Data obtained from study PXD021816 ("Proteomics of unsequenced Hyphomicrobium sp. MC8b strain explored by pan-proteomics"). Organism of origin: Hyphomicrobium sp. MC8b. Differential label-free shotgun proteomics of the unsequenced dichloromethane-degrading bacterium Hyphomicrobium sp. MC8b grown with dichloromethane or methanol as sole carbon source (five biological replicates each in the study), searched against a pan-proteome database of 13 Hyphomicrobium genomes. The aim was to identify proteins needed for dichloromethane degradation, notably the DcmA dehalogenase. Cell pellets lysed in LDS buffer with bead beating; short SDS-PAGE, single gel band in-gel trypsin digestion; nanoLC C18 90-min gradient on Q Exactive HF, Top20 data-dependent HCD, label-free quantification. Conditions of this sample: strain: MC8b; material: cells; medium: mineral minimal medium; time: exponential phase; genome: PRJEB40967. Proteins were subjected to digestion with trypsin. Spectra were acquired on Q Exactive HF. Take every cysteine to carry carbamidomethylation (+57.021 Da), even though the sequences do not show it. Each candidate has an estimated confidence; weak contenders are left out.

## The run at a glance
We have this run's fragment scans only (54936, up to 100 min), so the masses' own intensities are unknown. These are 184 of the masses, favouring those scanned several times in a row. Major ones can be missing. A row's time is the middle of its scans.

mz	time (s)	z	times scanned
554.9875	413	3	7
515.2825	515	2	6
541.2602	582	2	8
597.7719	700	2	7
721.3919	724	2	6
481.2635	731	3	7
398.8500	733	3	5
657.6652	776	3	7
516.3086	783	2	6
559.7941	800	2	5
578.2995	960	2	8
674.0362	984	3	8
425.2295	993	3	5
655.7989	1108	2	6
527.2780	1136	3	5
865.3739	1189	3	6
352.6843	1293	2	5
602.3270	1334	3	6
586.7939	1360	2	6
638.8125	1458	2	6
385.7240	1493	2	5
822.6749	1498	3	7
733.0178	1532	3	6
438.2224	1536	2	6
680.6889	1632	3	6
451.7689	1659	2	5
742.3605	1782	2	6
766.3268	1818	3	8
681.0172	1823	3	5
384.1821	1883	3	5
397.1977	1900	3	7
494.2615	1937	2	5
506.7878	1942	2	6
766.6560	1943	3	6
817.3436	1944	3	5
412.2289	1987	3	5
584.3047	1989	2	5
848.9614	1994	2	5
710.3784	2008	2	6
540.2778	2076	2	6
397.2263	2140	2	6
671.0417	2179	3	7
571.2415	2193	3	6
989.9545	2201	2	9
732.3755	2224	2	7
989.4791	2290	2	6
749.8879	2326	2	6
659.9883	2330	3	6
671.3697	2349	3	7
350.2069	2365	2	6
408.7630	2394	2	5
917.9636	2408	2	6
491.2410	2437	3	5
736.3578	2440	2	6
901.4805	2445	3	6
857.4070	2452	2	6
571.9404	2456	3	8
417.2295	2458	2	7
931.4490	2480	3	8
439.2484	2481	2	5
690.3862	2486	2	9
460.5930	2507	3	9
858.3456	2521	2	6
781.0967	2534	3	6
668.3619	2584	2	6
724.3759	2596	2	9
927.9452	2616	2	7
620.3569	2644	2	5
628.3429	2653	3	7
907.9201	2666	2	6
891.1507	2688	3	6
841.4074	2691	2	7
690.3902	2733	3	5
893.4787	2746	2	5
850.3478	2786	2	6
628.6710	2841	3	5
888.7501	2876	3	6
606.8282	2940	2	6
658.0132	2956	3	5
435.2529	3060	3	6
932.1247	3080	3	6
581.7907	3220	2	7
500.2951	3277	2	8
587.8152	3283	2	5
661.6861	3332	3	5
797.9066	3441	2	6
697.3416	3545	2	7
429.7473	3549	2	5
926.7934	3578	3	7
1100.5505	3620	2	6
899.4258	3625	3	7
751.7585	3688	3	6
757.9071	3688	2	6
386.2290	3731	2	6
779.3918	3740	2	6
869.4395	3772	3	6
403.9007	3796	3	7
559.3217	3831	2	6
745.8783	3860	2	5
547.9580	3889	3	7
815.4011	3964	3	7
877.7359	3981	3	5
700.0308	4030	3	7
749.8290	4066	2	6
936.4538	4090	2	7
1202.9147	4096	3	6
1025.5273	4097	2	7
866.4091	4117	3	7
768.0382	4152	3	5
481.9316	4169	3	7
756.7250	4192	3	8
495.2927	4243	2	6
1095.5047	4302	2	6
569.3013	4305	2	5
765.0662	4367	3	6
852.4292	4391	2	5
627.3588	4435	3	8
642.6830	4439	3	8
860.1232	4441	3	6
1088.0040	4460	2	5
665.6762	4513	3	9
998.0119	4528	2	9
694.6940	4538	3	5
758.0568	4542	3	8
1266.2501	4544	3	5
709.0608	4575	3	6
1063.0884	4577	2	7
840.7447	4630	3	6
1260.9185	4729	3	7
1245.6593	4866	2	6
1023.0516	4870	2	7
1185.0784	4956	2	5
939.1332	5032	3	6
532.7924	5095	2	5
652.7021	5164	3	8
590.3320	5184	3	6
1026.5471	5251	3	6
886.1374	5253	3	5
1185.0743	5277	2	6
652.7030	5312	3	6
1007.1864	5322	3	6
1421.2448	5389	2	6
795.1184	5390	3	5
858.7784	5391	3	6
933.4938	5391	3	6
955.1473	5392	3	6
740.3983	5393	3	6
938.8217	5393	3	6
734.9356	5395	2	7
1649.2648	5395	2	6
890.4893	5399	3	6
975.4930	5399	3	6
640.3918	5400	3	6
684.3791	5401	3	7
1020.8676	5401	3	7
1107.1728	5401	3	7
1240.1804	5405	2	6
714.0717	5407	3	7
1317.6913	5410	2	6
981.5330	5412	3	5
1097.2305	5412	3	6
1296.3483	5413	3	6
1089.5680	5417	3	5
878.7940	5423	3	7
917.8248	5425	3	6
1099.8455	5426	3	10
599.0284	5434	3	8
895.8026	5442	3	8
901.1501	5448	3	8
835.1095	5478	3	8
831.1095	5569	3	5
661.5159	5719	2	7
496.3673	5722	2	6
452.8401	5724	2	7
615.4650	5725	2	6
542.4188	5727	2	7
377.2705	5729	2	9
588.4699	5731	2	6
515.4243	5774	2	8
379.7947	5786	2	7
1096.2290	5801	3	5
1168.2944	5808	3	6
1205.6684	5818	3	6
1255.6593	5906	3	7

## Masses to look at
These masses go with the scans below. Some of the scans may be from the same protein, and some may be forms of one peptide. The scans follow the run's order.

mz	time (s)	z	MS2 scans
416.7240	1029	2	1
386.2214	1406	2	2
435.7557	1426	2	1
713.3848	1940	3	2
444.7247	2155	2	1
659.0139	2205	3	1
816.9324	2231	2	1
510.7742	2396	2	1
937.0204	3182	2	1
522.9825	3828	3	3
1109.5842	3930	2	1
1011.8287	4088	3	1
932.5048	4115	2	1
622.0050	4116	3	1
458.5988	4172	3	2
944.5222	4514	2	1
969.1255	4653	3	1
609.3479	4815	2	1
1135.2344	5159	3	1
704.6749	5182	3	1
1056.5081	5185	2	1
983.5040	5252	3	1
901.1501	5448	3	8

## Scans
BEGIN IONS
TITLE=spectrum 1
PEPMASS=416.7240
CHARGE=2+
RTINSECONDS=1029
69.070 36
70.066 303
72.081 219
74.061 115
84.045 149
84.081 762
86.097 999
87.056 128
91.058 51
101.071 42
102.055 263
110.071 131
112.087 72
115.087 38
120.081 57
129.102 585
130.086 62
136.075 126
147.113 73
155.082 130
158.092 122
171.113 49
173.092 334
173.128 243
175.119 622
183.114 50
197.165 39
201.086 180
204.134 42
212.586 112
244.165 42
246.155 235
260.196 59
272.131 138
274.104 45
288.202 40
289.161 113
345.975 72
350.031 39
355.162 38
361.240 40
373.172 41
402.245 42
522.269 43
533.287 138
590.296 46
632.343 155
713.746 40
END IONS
Fragment ions: 175.119 y1+ | 289.161 y2+ | 402.245 y3+ | 533.287 y4+ | 201.086 b2+ | 158.092 y1-NH3+ | 272.131 y2-NH3+ | 102.055 a1+ | 173.092 a2+ | 171.113 int(AV) | 72.081 imm(V) | 84.045 imm(E-H2O) | 86.097 imm(L/I) | 87.056 imm(N) | 112.087 imm(R-NH3)
Sequence: EAVMLNR (confidence 0.70)

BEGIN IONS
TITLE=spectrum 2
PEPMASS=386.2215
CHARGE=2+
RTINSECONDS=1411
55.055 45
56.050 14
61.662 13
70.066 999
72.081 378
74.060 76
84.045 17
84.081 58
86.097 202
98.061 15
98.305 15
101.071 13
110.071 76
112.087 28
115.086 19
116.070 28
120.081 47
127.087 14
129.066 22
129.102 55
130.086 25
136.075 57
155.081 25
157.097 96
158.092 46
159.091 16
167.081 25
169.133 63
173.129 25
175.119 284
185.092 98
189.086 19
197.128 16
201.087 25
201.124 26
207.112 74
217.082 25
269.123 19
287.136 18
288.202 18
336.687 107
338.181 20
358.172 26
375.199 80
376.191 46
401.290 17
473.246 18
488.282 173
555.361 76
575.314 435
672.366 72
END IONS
Fragment ions: 175.119 y1+ | 375.199 y3+ | 488.282 y4+ | 575.314 y5+ | 672.366 y6+ | 336.687 y6++ | 197.128 b2+ | 158.092 y1-NH3+ | 287.136 y2-NH3+ | 358.172 y3-NH3+ | 169.133 a2+ | 157.097 int(PS-CO) | 167.081 int(PS-H2O) | 173.129 int(SL-CO) | 185.092 int(PS) | 201.087 int(AE) | 201.124 int(SL) | 70.066 imm(P) | 72.081 imm(V) | 84.045 imm(E-H2O) | 86.097 imm(L/I) | 112.087 imm(R-NH3)
Sequence: VPSLAER (confidence 0.95)

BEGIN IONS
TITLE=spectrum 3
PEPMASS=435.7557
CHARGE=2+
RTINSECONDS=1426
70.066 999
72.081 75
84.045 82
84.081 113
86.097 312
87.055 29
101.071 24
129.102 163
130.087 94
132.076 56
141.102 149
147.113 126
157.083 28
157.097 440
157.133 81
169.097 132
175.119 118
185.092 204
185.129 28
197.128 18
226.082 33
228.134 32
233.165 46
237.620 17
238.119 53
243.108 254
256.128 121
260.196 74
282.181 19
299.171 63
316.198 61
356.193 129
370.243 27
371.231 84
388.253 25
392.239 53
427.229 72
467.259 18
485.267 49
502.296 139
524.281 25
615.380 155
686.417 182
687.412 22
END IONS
Fragment ions: 147.113 y1+ | 260.196 y2+ | 388.253 y3+ | 502.296 y4+ | 615.380 y5+ | 686.417 y6+ | 392.239 y7++ | 185.092 b2+ | 256.128 b3+ | 129.102 y1-H2O+ | 130.087 y1-NH3+ | 370.243 y3-H2O+ | 371.231 y3-NH3+ | 485.267 y4-NH3+ | 238.119 b3-H2O+ | 157.097 a2+ | 228.134 a3+ | 141.102 int(PA-CO) | 157.133 int(AI-CO) | 169.097 int(PA) | 185.129 int(AI) | 243.108 int(NQ) | 282.181 int(PAI) | 299.171 int(AIN) | 356.193 int(INQ) | 427.229 int(AINQ) | 524.281 int(PAINQ) | 70.066 imm(P) | 84.045 imm(Q-NH3) | 84.081 imm(K-NH3) | 86.097 imm(L/I) | 87.055 imm(N) | 101.071 imm(Q)
Sequence: SPAINQLK (confidence 0.99)

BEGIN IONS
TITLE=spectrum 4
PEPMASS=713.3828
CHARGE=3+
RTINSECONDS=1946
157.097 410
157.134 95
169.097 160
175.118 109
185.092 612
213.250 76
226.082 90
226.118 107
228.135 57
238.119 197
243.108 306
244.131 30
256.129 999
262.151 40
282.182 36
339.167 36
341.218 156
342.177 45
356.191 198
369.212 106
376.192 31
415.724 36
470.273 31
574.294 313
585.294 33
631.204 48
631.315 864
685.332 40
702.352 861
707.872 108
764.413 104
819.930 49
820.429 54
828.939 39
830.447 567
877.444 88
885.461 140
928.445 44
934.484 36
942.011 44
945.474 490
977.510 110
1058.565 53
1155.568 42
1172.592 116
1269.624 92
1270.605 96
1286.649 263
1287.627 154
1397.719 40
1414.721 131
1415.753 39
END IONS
Fragment ions: 175.118 y1+ | 262.151 y2+ | 376.192 y3+ | 574.294 y5+ | 631.315 y6+ | 702.352 y7+ | 830.447 y8+ | 415.724 y8++ | 945.474 y9+ | 1058.565 y10+ | 1172.592 y11+ | 1286.649 y12+ | 707.872 y13++ | 764.413 y14++ | 885.461 y16++ | 942.011 y17++ | 185.092 b2+ | 256.129 b3+ | 369.212 b4+ | 685.332 y7-NH3+ | 928.445 y9-NH3+ | 1155.568 y11-NH3+ | 1269.624 y12-NH3+ | 1397.719 y13-NH3+ | 819.930 y15-NH3++ | 238.119 b3-H2O+ | 157.097 a2+ | 228.135 a3+ | 341.218 a4+ | 169.097 int(PA) | 226.118 int(AGP) | 243.108 int(NQ) | 244.131 int(DK) | 282.182 int(PAI) | 342.177 int(NNI) | 356.191 int(INQ) | 470.273 int(LKNN) | 820.429 y15-NH3++ isotope
Sequence: SPAINQLKNNIDKAGPTNSR (confidence 0.99)

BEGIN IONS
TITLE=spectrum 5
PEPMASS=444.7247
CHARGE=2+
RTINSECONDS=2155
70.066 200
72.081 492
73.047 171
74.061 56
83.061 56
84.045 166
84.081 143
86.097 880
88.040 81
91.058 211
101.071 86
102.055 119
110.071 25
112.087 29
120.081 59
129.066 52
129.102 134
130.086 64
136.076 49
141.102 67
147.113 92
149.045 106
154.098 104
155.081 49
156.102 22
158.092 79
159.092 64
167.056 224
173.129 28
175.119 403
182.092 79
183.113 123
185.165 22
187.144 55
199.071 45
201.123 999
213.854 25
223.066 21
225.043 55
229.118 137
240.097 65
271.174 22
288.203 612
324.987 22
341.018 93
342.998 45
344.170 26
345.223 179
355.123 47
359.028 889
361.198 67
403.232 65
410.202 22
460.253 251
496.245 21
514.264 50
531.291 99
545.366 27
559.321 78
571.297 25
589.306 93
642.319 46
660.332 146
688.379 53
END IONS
Fragment ions: 175.119 y1+ | 288.203 y2+ | 403.232 y3+ | 531.291 y4+ | 660.332 y5+ | 229.118 b2+ | 158.092 y1-NH3+ | 271.174 y2-NH3+ | 514.264 y4-NH3+ | 642.319 y5-H2O+ | 88.040 a1+ | 201.123 a2+ | 84.045 imm(E-H2O) | 86.097 imm(L/I) | 101.071 imm(Q) | 102.055 imm(E) | 112.087 imm(R-NH3)
Sequence: DLEQDIR (confidence 0.85)

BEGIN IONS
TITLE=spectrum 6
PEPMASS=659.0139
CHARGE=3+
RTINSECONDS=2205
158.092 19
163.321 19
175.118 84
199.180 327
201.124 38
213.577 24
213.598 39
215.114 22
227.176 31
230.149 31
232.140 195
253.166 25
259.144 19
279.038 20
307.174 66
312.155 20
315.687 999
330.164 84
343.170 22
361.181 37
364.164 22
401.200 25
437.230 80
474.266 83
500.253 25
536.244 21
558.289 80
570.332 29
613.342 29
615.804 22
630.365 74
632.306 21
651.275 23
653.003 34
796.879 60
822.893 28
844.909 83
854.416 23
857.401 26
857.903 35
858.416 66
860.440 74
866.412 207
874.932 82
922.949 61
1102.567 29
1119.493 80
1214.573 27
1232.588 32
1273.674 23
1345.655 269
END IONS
Fragment ions: 175.118 y1+ | 232.140 y2+ | 361.181 y3+ | 259.144 y4++ | 630.365 y5+ | 315.687 y5++ | 437.230 y7++ | 558.289 y9++ | 615.804 y10++ | 874.932 y15++ | 227.176 b2+ | 860.440 b8+ | 1102.567 b10+ | 1345.655 b12+ | 158.092 y1-NH3+ | 215.114 y2-NH3+ | 343.170 y3-H2O+ | 500.253 y4-NH3+ | 613.342 y5-NH3+ | 307.174 y5-NH3++ | 822.893 y14-NH3++ | 866.412 y15-NH3++ | 922.949 y16-NH3++ | 199.180 a2+ | 653.003 prec-H2O+++ | 201.124 int(IS)
Sequence: IISSTSRDLEQDIREGR (confidence 0.99)

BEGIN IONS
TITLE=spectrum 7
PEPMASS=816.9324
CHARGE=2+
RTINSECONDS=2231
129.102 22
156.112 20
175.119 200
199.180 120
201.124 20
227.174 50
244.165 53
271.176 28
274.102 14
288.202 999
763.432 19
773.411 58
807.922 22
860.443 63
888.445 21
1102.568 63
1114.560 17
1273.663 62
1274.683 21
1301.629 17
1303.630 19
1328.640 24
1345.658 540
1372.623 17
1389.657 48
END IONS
Relative to scan 6, this peptide measures about 342.17 Da lighter. The peaks in common include that scan's b2+, b8+, b10+, b12+ and y1+. Shifted by that mass: that scan's y5+ to 288.202 (y2+ here).
Fragment ions: 175.119 y1+ | 288.202 y2+ | 773.411 y6+ | 888.445 y7+ | 227.174 b2+ | 860.443 b8+ | 1102.568 b10+ | 1345.658 b12+ | 271.176 y2-NH3+ | 1301.629 y11-H2O+ | 1389.657 y12-NH3+ | 1328.640 b12-NH3+ | 199.180 a2+ | 807.922 prec-H2O++ | 201.124 int(IS)
Sequence: IISSTSRDLEQDIR (confidence 0.90)

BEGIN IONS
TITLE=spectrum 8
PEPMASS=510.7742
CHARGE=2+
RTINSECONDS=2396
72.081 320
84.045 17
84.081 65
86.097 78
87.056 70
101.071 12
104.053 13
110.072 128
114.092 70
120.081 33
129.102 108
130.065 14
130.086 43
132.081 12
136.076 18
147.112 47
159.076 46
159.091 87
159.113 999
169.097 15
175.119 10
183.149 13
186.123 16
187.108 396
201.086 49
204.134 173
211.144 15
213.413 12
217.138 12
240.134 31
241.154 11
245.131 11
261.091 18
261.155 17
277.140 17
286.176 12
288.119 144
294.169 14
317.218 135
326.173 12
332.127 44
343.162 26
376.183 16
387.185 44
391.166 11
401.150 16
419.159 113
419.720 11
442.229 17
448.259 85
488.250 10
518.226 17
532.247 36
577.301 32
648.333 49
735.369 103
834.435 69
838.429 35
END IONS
Fragment ions: 147.112 y1+ | 204.134 y2+ | 317.218 y3+ | 448.259 y4+ | 577.301 y5+ | 648.333 y6+ | 735.369 y7+ | 834.435 y8+ | 187.108 b2+ | 286.176 b3+ | 129.102 y1-H2O+ | 130.086 y1-NH3+ | 186.123 y2-H2O+ | 169.097 b2-H2O+ | 159.113 a2+ | 159.076 int(SA) | 201.086 int(AE) | 217.138 int(MI-CO) | 245.131 int(MI) | 261.091 int(EM) | 288.119 int(SAE) | 332.127 int(AEM) | 387.185 int(VSAE) | 419.159 int(SAEM) | 72.081 imm(V) | 84.045 imm(E-H2O) | 84.081 imm(K-NH3) | 86.097 imm(L/I) | 104.053 imm(M)
Sequence: SVVSAEMIGK (confidence 0.99)

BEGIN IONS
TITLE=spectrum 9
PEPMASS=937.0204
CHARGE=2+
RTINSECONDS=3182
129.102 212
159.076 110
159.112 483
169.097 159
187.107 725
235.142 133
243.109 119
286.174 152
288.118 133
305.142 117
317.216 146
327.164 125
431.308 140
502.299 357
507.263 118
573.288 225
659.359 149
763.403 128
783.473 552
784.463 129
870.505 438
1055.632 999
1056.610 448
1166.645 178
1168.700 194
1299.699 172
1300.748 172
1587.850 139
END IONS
Fragment ions: 502.299 y4+ | 783.473 y7+ | 870.505 y8+ | 1055.632 y10+ | 1168.700 y11+ | 187.107 b2+ | 286.174 b3+ | 573.288 b6+ | 129.102 y1-H2O+ | 169.097 b2-H2O+ | 159.112 a2+ | 159.076 int(SA) | 243.109 int(NQ) | 288.118 int(SAE)
Sequence: SVVSAEMIGKSPAINQLK via the M+1 peak (confidence 0.90)

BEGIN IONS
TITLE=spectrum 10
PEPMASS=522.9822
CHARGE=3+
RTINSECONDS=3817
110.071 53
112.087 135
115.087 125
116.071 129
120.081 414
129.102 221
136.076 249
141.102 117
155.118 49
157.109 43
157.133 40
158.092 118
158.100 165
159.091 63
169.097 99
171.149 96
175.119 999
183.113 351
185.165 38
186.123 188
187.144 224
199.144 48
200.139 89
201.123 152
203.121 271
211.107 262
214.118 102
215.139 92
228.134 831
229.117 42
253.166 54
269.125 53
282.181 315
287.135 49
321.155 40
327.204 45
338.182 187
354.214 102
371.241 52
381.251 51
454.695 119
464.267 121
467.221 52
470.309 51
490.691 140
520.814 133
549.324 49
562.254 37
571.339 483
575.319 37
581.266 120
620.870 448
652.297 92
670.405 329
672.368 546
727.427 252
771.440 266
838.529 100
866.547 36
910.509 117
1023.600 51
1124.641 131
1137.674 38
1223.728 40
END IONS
Compared with scan 2, this peptide measures about 795.50 Da heavier. Recurring here: scan 2's y1+, y5+ and y6+.
Fragment ions: 175.119 y1+ | 575.319 y5+ | 672.368 y6+ | 771.440 y7+ | 464.267 y8++ | 520.814 y9++ | 571.339 y10++ | 620.870 y11++ | 670.405 y12++ | 727.427 y13++ | 228.134 b2+ | 327.204 b3+ | 157.109 y1-H2O+ | 158.092 y1-NH3+ | 287.135 y2-NH3+ | 910.509 y8-NH3+ | 1023.600 y9-NH3+ | 1124.641 y10-NH3+ | 211.107 b2-NH3+ | 200.139 a2+ | 171.149 int(VV-CO) | 183.113 int(VT-H2O) | 186.123 int(NV-CO) | 187.144 int(TL-CO) | 199.144 int(VV) | 201.123 int(VT) | 214.118 int(NV) | 215.139 int(TL) | 371.241 int(TLR) | 470.309 int(VTLR) | 112.087 imm(R-NH3)
Sequence: LNVVTLRVPSLAER (confidence 0.99)

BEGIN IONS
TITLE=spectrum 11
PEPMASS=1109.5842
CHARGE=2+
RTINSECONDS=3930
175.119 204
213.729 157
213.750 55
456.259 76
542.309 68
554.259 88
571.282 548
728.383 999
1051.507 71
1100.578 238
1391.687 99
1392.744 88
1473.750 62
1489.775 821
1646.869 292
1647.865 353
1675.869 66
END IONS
Fragment ions: 175.119 y1+ | 542.309 y5+ | 728.383 y6+ | 1051.507 y9+ | 1646.869 y15+ | 456.259 b4+ | 571.282 b5+ | 1489.775 b14+ | 1675.869 b15+ | 554.259 b5-NH3+ | 1647.865 a15+
Sequence: RIGEDAIAVLQAHDWPGNVR via the M+1 peak (confidence 0.90)

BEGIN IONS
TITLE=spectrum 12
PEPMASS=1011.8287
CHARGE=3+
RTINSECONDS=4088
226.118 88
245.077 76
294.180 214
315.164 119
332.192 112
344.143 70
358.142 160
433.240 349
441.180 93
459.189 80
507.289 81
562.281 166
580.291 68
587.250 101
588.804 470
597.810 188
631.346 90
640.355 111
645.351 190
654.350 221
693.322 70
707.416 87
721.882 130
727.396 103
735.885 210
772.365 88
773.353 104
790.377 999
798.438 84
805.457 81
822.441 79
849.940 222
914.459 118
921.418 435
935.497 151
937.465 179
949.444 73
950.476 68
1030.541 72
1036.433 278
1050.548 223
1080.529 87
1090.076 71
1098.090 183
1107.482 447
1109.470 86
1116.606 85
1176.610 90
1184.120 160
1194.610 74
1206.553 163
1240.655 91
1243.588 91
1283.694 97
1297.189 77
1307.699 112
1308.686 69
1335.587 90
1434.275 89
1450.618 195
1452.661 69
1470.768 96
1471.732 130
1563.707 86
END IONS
Fragment ions: 332.192 y3+ | 433.240 y4+ | 562.281 y5+ | 693.322 y6+ | 790.377 y7+ | 921.418 y8+ | 1036.433 y9+ | 1107.482 y10+ | 1206.553 y11+ | 1335.587 y12+ | 1450.618 y13+ | 1563.707 y14+ | 727.396 b7+ | 798.438 b8+ | 935.497 b9+ | 1194.610 b12+ | 597.810 b12++ | 1307.699 b13+ | 654.350 b13++ | 1470.768 b14+ | 735.885 b14++ | 849.940 b16++ | 914.459 b17++ | 315.164 y3-NH3+ | 772.365 y7-H2O+ | 773.353 y7-NH3+ | 1176.610 b12-H2O+ | 588.804 b12-H2O++ | 645.351 b13-H2O++ | 245.077 int(DE) | 344.143 int(DEV) | 358.142 int(PME) | 459.189 int(PMET) | 587.250 int(PMETQ)
Sequence: KVGALEEAHTGTLYIDEVADMPMETQGK (confidence 0.90)

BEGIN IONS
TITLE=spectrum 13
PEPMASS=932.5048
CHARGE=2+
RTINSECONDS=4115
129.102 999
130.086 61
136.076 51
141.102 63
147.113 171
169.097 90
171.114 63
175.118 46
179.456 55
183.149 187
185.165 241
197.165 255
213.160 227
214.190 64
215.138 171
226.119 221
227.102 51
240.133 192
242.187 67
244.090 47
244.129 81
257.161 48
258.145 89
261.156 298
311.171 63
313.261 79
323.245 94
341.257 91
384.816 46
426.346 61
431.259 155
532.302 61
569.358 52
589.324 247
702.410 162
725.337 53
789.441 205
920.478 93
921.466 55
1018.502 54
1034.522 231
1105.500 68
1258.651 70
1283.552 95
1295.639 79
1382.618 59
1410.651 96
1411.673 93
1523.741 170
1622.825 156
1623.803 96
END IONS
Fragment ions: 147.113 y1+ | 261.156 y2+ | 431.259 y4+ | 532.302 y5+ | 589.324 y6+ | 702.410 y7+ | 789.441 y8+ | 920.478 y9+ | 1034.522 y10+ | 1295.639 y12+ | 1410.651 y13+ | 1523.741 y14+ | 1622.825 y15+ | 242.187 b2+ | 341.257 b3+ | 569.358 b5+ | 129.102 y1-H2O+ | 130.086 y1-NH3+ | 244.129 y2-NH3+ | 323.245 b3-H2O+ | 1258.651 b11-NH3+ | 214.190 a2+ | 313.261 a3+ | 171.114 int(LG) | 185.165 int(IV-CO) | 213.160 int(IV) | 240.133 int(SLG-H2O) | 258.145 int(SLG)
Sequence: KIVLDNFNMSLGTGLNK (confidence 0.99)

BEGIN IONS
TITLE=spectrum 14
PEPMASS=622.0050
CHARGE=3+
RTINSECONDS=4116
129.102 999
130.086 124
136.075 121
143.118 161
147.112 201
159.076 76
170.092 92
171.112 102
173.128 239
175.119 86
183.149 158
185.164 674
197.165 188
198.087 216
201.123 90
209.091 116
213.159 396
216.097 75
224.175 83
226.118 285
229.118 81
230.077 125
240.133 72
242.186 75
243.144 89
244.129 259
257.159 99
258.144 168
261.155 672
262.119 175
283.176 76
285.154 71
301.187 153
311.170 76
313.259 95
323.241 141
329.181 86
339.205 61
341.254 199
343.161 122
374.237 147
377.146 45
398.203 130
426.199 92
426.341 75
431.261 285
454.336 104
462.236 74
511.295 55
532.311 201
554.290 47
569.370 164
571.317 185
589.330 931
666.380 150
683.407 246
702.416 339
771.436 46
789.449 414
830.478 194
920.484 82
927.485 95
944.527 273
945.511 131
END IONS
Same neutral mass as scan 13, in a different charge state and at about the same time. Recurring here: that scan's y1+, y2+, y4+, y5+, y6+, y7+, y8+ and y9+.
Fragment ions: 147.112 y1+ | 261.155 y2+ | 374.237 y3+ | 431.261 y4+ | 532.311 y5+ | 589.330 y6+ | 702.416 y7+ | 789.449 y8+ | 920.484 y9+ | 242.186 b2+ | 341.254 b3+ | 454.336 b4+ | 569.370 b5+ | 683.407 b6+ | 830.478 b7+ | 944.527 b8+ | 129.102 y1-H2O+ | 130.086 y1-NH3+ | 243.144 y2-H2O+ | 244.129 y2-NH3+ | 258.144 y5-NH3++ | 571.317 y6-H2O+ | 771.436 y8-H2O+ | 224.175 b2-H2O+ | 323.241 b3-H2O+ | 666.380 b6-NH3+ | 927.485 b8-NH3+ | 313.259 a3+ | 426.341 a4+ | 143.118 int(LG-CO) | 159.076 int(GT) | 171.112 int(LG) | 173.128 int(SL-CO) | 185.164 int(IV-CO) | 198.087 int(GTG-H2O) | 201.123 int(SL) | 213.159 int(IV) | 216.097 int(GTG) | 229.118 int(LD) | 230.077 int(DN) | 262.119 int(NF) | 285.154 int(GLN) | 329.181 int(LGTG) | 343.161 int(LDN) | 377.146 int(DNF)
Sequence: KIVLDNFNMSLGTGLNK (confidence 0.99)

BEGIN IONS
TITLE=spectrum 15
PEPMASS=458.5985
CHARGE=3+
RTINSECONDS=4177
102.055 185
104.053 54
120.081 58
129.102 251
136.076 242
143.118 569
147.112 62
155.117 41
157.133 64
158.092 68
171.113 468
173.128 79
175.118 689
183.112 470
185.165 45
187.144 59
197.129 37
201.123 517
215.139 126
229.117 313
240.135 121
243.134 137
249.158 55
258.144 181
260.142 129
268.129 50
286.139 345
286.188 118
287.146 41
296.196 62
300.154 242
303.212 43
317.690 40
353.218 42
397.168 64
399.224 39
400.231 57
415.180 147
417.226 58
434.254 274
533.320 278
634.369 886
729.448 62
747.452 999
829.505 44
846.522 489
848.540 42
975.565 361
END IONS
Fragment ions: 175.118 y1+ | 303.212 y2+ | 434.254 y3+ | 533.320 y4+ | 634.369 y5+ | 317.690 y5++ | 747.452 y6+ | 846.522 y7+ | 975.565 y8+ | 229.117 b2+ | 286.139 b3+ | 399.224 b4+ | 158.092 y1-NH3+ | 286.188 y2-NH3+ | 417.226 y3-NH3+ | 729.448 y6-H2O+ | 268.129 b3-H2O+ | 201.123 a2+ | 258.144 a3+ | 143.118 int(GL-CO) | 171.113 int(GL) | 187.144 int(LT-CO) | 197.129 int(LT-H2O) | 215.139 int(LT) | 243.134 int(LE) | 260.142 int(MK) | 300.154 int(GLE) | 415.180 int(DGLE) | 102.055 imm(E) | 104.053 imm(M)
Sequence: LDGLEVLTVMKR (confidence 0.99)

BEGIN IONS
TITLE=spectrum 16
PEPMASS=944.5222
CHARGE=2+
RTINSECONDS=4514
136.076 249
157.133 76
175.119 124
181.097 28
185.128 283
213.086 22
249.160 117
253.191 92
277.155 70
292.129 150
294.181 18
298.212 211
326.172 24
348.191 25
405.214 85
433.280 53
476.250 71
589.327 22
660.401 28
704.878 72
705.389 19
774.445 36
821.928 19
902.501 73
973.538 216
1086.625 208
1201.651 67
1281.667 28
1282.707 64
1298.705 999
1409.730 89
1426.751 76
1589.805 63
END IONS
Fragment ions: 175.119 y1+ | 660.401 y6+ | 774.445 y7+ | 902.501 y8+ | 973.538 y9+ | 1086.625 y10+ | 1201.651 y11+ | 1298.705 y12+ | 1426.751 y13+ | 1589.805 y14+ | 185.128 b2+ | 298.212 b3+ | 589.327 b5+ | 1281.667 y12-NH3+ | 1409.730 y13-NH3+ | 704.878 y13-H2O++ | 157.133 a2+ | 213.086 int(PD) | 249.160 int(LY-CO) | 277.155 int(LY) | 292.129 int(YQ) | 326.172 int(PDI) | 348.191 int(ALY) | 405.214 int(LYQ) | 476.250 int(ALYQ) | 136.076 imm(Y)
Sequence: LALYQPDIAQNTGTILR via the M+1 peak (confidence 0.99)

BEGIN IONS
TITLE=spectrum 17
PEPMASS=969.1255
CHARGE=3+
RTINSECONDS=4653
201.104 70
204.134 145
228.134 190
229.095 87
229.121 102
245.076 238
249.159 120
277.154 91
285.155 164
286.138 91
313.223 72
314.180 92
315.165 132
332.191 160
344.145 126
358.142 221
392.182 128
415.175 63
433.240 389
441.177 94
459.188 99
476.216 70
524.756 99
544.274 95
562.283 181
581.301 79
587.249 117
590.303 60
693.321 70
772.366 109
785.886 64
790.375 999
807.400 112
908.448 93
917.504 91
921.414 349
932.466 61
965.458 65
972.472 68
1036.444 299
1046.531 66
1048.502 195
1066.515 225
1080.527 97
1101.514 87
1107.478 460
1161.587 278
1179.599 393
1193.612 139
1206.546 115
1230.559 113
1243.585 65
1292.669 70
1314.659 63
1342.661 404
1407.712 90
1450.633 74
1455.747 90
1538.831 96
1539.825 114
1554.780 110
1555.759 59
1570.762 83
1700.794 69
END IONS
Relative to scan 12, the neutral mass is about 128.11 Da lighter. Shared peaks include scan 12's y4+, y5+, y6+, y7+, y8+, y9+, y10+ and y11+. Moved by the same mass, divided by the ion's charge: scan 12's b9+ to 807.400 (b8+ here), b12+ to 1066.515 (b11+ here), b13+ to 1179.599 (b12+ here), b13++ to 590.303 (b12++ here), b14+ to 1342.661 (b13+ here).
Fragment ions: 204.134 y2+ | 332.191 y3+ | 433.240 y4+ | 562.283 y5+ | 693.321 y6+ | 790.375 y7+ | 921.414 y8+ | 1036.444 y9+ | 1107.478 y10+ | 1206.546 y11+ | 228.134 b3+ | 807.400 b8+ | 908.448 b9+ | 965.458 b10+ | 1066.515 b11+ | 1179.599 b12+ | 590.303 b12++ | 1342.661 b13+ | 1455.747 b14+ | 1570.762 b15+ | 785.886 b15++ | 314.180 y3-H2O+ | 315.165 y3-NH3+ | 544.274 y5-H2O+ | 772.366 y7-H2O+ | 1048.502 b11-H2O+ | 524.756 b11-H2O++ | 1161.587 b12-H2O+ | 1314.659 a13+ | 245.076 int(DE) | 249.159 int(LY-CO) | 277.154 int(LY) | 286.138 int(VAD) | 344.145 int(DEV) | 358.142 int(PME) | 392.182 int(YID) | 459.188 int(PMET) | 587.249 int(PMETQ)
Sequence: VGALEEAHTGTLYIDEVADMPMETQGK (confidence 0.99)

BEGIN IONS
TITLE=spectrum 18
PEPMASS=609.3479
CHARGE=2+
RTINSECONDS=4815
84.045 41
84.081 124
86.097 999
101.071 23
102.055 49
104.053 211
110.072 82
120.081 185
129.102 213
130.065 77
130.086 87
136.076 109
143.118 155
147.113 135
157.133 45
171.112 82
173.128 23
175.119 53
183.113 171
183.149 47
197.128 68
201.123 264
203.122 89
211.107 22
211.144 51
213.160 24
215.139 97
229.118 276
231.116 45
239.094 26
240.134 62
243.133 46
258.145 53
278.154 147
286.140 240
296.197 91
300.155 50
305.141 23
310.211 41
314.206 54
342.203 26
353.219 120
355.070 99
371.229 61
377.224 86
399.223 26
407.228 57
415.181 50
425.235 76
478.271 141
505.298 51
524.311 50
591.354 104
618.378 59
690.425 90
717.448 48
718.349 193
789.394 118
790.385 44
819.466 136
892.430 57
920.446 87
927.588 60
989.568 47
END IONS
Relative to scan 15, this peptide measures about 156.09 Da lighter. Recurring here: scan 15's b2+, b3+ and b4+. Shifted by that mass: scan 15's y3+ to 278.154 (y2+ here), y4+ to 377.224 (y3+ here), y5+ to 478.271 (y4+ here), y6+ to 591.354 (y5+ here), y7+ to 690.425 (y6+ here).
Fragment ions: 147.113 y1+ | 278.154 y2+ | 377.224 y3+ | 478.271 y4+ | 591.354 y5+ | 690.425 y6+ | 819.466 y7+ | 989.568 y9+ | 229.118 b2+ | 286.140 b3+ | 399.223 b4+ | 129.102 y1-H2O+ | 130.086 y1-NH3+ | 211.107 b2-H2O+ | 201.123 a2+ | 258.145 a3+ | 371.229 a4+ | 143.118 int(GL-CO) | 171.112 int(GL) | 197.128 int(LT-H2O) | 203.122 int(VM-CO) | 213.160 int(VL) | 215.139 int(LT) | 231.116 int(VM) | 243.133 int(LE) | 296.197 int(VLT-H2O) | 300.155 int(GLE) | 314.206 int(VLT) | 342.203 int(LEV) | 415.181 int(DGLE) | 84.045 imm(E-H2O) | 84.081 imm(K-NH3) | 86.097 imm(L/I) | 102.055 imm(E) | 104.053 imm(M)
Sequence: LDGLEVLTVMK (confidence 0.90)

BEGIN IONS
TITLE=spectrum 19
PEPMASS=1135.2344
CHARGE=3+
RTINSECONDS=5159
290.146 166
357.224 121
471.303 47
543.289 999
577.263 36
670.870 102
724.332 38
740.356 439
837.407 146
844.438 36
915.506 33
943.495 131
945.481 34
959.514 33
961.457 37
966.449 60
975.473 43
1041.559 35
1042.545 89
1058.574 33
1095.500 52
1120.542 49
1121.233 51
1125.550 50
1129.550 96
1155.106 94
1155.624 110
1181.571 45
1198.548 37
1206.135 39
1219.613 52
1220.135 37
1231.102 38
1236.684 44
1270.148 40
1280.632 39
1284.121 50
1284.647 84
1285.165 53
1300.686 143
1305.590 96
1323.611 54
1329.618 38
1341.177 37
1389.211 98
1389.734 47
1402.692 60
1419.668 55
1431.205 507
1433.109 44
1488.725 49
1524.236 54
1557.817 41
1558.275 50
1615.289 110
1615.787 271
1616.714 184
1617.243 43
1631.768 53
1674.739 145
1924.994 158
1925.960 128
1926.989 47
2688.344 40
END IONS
Fragment ions: 290.146 y2+ | 577.263 y5+ | 724.332 y6+ | 837.407 y7+ | 966.449 y8+ | 1095.500 y9+ | 1323.611 y11+ | 740.356 y12++ | 961.457 y16++ | 1181.571 y21++ | 1231.102 y22++ | 1280.632 y23++ | 1402.692 y25++ | 1431.205 y26++ | 1488.725 y27++ | 1524.236 y28++ | 357.224 b3+ | 543.289 b5+ | 844.438 b8+ | 943.495 b9+ | 670.870 b13++ | 1924.994 b19+ | 1155.106 b22++ | 1219.613 b23++ | 1615.289 b30++ | 1305.590 y11-H2O+ | 1674.739 y14-NH3+ | 915.506 a9+ | 1129.550 prec-NH3+++ | 1615.787 b30++ isotope
Sequence: SLRADGPFVVLNAAAMVPDRVEEELFGTEDR (confidence 0.99)

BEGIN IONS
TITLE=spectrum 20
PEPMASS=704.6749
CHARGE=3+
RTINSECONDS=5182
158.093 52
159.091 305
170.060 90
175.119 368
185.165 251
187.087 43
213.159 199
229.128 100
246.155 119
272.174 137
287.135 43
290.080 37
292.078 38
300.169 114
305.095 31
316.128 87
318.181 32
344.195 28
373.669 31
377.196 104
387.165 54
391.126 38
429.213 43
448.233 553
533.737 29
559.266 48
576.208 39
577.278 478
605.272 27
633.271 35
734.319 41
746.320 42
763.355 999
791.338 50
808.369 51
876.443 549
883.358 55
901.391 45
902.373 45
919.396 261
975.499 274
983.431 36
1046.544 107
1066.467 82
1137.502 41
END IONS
Fragment ions: 175.119 y1+ | 246.155 y2+ | 377.196 y3+ | 448.233 y4+ | 577.278 y5+ | 763.355 y6+ | 876.443 y7+ | 975.499 y8+ | 1046.544 y9+ | 213.159 b2+ | 344.195 b3+ | 633.271 b5+ | 734.319 b6+ | 791.338 b7+ | 919.396 b8+ | 1066.467 b9+ | 1137.502 b10+ | 158.093 y1-NH3+ | 229.128 y2-NH3+ | 559.266 y5-H2O+ | 746.320 y6-NH3+ | 373.669 y6-NH3++ | 901.391 b8-H2O+ | 902.373 b8-NH3+ | 185.165 a2+ | 605.272 a5+ | 272.174 int(LW-CO) | 287.135 int(TGQ) | 290.080 int(CE) | 292.078 int(MC) | 300.169 int(LW) | 316.128 int(WE) | 318.181 int(FAV) | 387.165 int(WEA) | 391.126 int(CET) | 429.213 int(LWE) | 159.091 imm(W)
Sequence: VLMCETGQFAVLWEAMAR (confidence 0.99)

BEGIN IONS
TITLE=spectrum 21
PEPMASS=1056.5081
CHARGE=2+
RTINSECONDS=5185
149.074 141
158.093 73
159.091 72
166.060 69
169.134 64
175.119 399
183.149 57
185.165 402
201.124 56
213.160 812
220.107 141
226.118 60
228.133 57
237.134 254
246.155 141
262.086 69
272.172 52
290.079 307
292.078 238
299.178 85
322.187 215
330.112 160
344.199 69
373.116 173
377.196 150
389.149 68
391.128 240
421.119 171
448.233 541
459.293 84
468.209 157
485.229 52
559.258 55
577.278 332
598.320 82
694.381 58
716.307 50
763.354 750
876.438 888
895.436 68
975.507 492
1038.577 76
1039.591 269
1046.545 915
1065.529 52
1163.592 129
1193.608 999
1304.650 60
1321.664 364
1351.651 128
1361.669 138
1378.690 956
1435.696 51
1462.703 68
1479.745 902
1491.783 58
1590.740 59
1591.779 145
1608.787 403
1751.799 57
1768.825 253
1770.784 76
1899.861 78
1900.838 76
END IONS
Same neutral mass as scan 20, in a different charge state and at about the same time. The peaks in common include that scan's y2+, y3+, y4+, y5+, y6+, y7+, y8+ and y9+.
Fragment ions: 175.119 y1+ | 246.155 y2+ | 377.196 y3+ | 448.233 y4+ | 577.278 y5+ | 763.354 y6+ | 876.438 y7+ | 975.507 y8+ | 1046.545 y9+ | 1193.608 y10+ | 1321.664 y11+ | 1378.690 y12+ | 1479.745 y13+ | 1608.787 y14+ | 1768.825 y15+ | 1899.861 y16+ | 213.160 b2+ | 344.199 b3+ | 158.093 y1-NH3+ | 559.258 y5-H2O+ | 1304.650 y11-NH3+ | 1361.669 y12-NH3+ | 1462.703 y13-NH3+ | 1591.779 y14-NH3+ | 1751.799 y15-NH3+ | 716.307 b6-H2O+ | 185.165 a2+ | 262.086 int(CE-CO) | 290.079 int(CE) | 292.078 int(MC) | 373.116 int(CET-H2O) | 391.128 int(CET) | 421.119 int(MCE) | 159.091 imm(W)
Sequence: VLMCETGQFAVLWEAMAR (confidence 0.99)

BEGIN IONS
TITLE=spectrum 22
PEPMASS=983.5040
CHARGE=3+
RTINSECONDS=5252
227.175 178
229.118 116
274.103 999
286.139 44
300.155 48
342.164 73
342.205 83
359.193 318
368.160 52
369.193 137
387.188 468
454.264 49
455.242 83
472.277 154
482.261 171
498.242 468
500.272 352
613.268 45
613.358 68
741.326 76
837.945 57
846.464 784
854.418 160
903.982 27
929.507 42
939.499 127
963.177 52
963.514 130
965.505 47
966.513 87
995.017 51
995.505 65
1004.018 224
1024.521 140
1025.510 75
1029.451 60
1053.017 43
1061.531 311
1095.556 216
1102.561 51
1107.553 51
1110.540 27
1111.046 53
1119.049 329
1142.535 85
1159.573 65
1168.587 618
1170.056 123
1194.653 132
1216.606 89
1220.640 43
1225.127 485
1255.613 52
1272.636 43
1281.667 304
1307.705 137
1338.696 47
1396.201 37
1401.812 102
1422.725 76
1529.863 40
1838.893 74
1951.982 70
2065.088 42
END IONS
Fragment ions: 369.193 y3+ | 498.242 y4+ | 613.268 y5+ | 741.326 y6+ | 854.418 y7+ | 1024.521 y9+ | 1095.556 y10+ | 1307.705 y12+ | 1422.725 y13+ | 846.464 y15++ | 903.982 y16++ | 939.499 y17++ | 1004.018 y18++ | 1061.531 y19++ | 1119.049 y20++ | 1168.587 y21++ | 1225.127 y22++ | 1281.667 y23++ | 274.103 b3+ | 387.188 b4+ | 500.272 b5+ | 613.358 b6+ | 837.945 y15-NH3++ | 995.017 y18-H2O++ | 995.505 y18-NH3++ | 1053.017 y19-NH3++ | 1110.540 y20-NH3++ | 1159.573 y21-H2O++ | 1216.606 y22-NH3++ | 1272.636 y23-H2O++ | 482.261 b5-H2O+ | 359.193 a4+ | 472.277 a5+ | 227.175 int(IL) | 229.118 int(DI) | 300.155 int(ADI) | 342.205 int(DIL) | 1111.046 y20-NH3++ isotope
Sequence: SADILIVDDEADIRDLVAGILQDEGHR (confidence 0.99)

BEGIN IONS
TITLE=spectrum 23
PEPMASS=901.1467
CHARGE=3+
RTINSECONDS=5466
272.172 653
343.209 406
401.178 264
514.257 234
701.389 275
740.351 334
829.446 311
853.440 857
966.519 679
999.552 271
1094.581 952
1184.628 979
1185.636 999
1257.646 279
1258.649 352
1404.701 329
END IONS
Fragment ions: 272.172 y2+ | 343.209 y3+ | 701.389 y7+ | 829.446 y8+ | 999.552 y10+ | 1184.628 y12+ | 401.178 b3+ | 514.257 b4+ | 740.351 b6+ | 853.440 b7+ | 966.519 b8+ | 1094.581 b9+ | 1257.646 b10+ | 1404.701 b11+ | 1185.636 y12+ isotope | 1258.649 b10+ isotope
Sequence: REDIPELIQYFIGQVAQTSGLAPR (confidence 0.99)

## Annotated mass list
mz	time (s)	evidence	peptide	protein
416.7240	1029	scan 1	EAVMLNR (uncertain)	-
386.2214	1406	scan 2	VPSLAER	Two-component system, NtrC family, nitrogen regulation response regulator NtrX (A0A1I7NWG6)
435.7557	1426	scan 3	SPAINQLK	Two-component system, NtrC family, nitrogen regulation response regulator NtrX (A0A1I7NWG6)
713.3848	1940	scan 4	SPAINQLKNNIDKAGPTNSR	Two-component system, NtrC family, nitrogen regulation response regulator NtrX (A0A1I7NWG6)
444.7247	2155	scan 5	DLEQDIR	Two-component system, NtrC family, nitrogen regulation response regulator NtrX (A0A1I7NWG6)
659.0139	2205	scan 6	IISSTSRDLEQDIREGR	Two-component system, NtrC family, nitrogen regulation response regulator NtrX (A0A1I7NWG6)
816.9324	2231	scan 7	IISSTSRDLEQDIR	Two-component system, NtrC family, nitrogen regulation response regulator NtrX (A0A1I7NWG6)
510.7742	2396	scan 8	SVVSAEMIGK	a variant or close relative of Two-component system, NtrC family, nitrogen regulation response regulator NtrX (A0A1I7NWG6)
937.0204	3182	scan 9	SVVSAEMIGKSPAINQLK via the M+1 peak	a variant or close relative of Two-component system, NtrC family, nitrogen regulation response regulator NtrX (A0A1I7NWG6)
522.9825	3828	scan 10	LNVVTLRVPSLAER	Two-component system, NtrC family, nitrogen regulation response regulator NtrX (A0A1I7NWG6)
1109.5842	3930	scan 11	RIGEDAIAVLQAHDWPGNVR via the M+1 peak	Two-component system, NtrC family, nitrogen regulation response regulator NtrX (A0A1I7NWG6)
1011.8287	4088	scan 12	KVGALEEAHTGTLYIDEVADMPMETQGK	Two-component system, NtrC family, nitrogen regulation response regulator NtrX (A0A1I7NWG6)
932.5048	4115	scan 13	KIVLDNFNMSLGTGLNK	Serine--glyoxylate aminotransferase (A0A1I7NM13)
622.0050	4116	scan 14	KIVLDNFNMSLGTGLNK	Serine--glyoxylate aminotransferase (A0A1I7NM13)
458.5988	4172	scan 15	LDGLEVLTVMKR	Two-component system, NtrC family, nitrogen regulation response regulator NtrX (A0A1I7NWG6)
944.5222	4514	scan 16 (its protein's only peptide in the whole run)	LALYQPDIAQNTGTILR via the M+1 peak	trmL (rests on one peptide)
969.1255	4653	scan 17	VGALEEAHTGTLYIDEVADMPMETQGK	Two-component system, NtrC family, nitrogen regulation response regulator NtrX (A0A1I7NWG6)
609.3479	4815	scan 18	LDGLEVLTVMK	Two-component system, NtrC family, nitrogen regulation response regulator NtrX (A0A1I7NWG6)
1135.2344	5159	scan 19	SLRADGPFVVLNAAAMVPDRVEEELFGTEDR	a variant or close relative of Two-component system, NtrC family, nitrogen regulation response regulator NtrX (A0A1I7NWG6)
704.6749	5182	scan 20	VLMCETGQFAVLWEAMAR	Serine--glyoxylate aminotransferase (A0A1I7NM13)
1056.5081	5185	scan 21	VLMCETGQFAVLWEAMAR	Serine--glyoxylate aminotransferase (A0A1I7NM13)
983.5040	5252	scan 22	SADILIVDDEADIRDLVAGILQDEGHR	Two-component system, NtrC family, nitrogen regulation response regulator NtrX (A0A1I7NWG6)
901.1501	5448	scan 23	REDIPELIQYFIGQVAQTSGLAPR	Two-component system, NtrC family, nitrogen regulation response regulator NtrX (A0A1I7NWG6)

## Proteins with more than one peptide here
- Scans 2, 3, 4, 5, 6, 7, 8, 9, 10, 11, 12, 15, 17, 18, 19, 22 and 23: 17 peptides of Two-component system, NtrC family, nitrogen regulation response regulator NtrX (SAMN04488557_4015, A0A1I7NWG6, Hyphomicrobium facile) or of its close relatives.
- Scans 13, 14, 20 and 21: 2 peptides of Serine--glyoxylate aminotransferase (SAMN04488557_2637, A0A1I7NM13, Hyphomicrobium facile). These scans cover residues 87-104 and 323-339 of its 400 residues.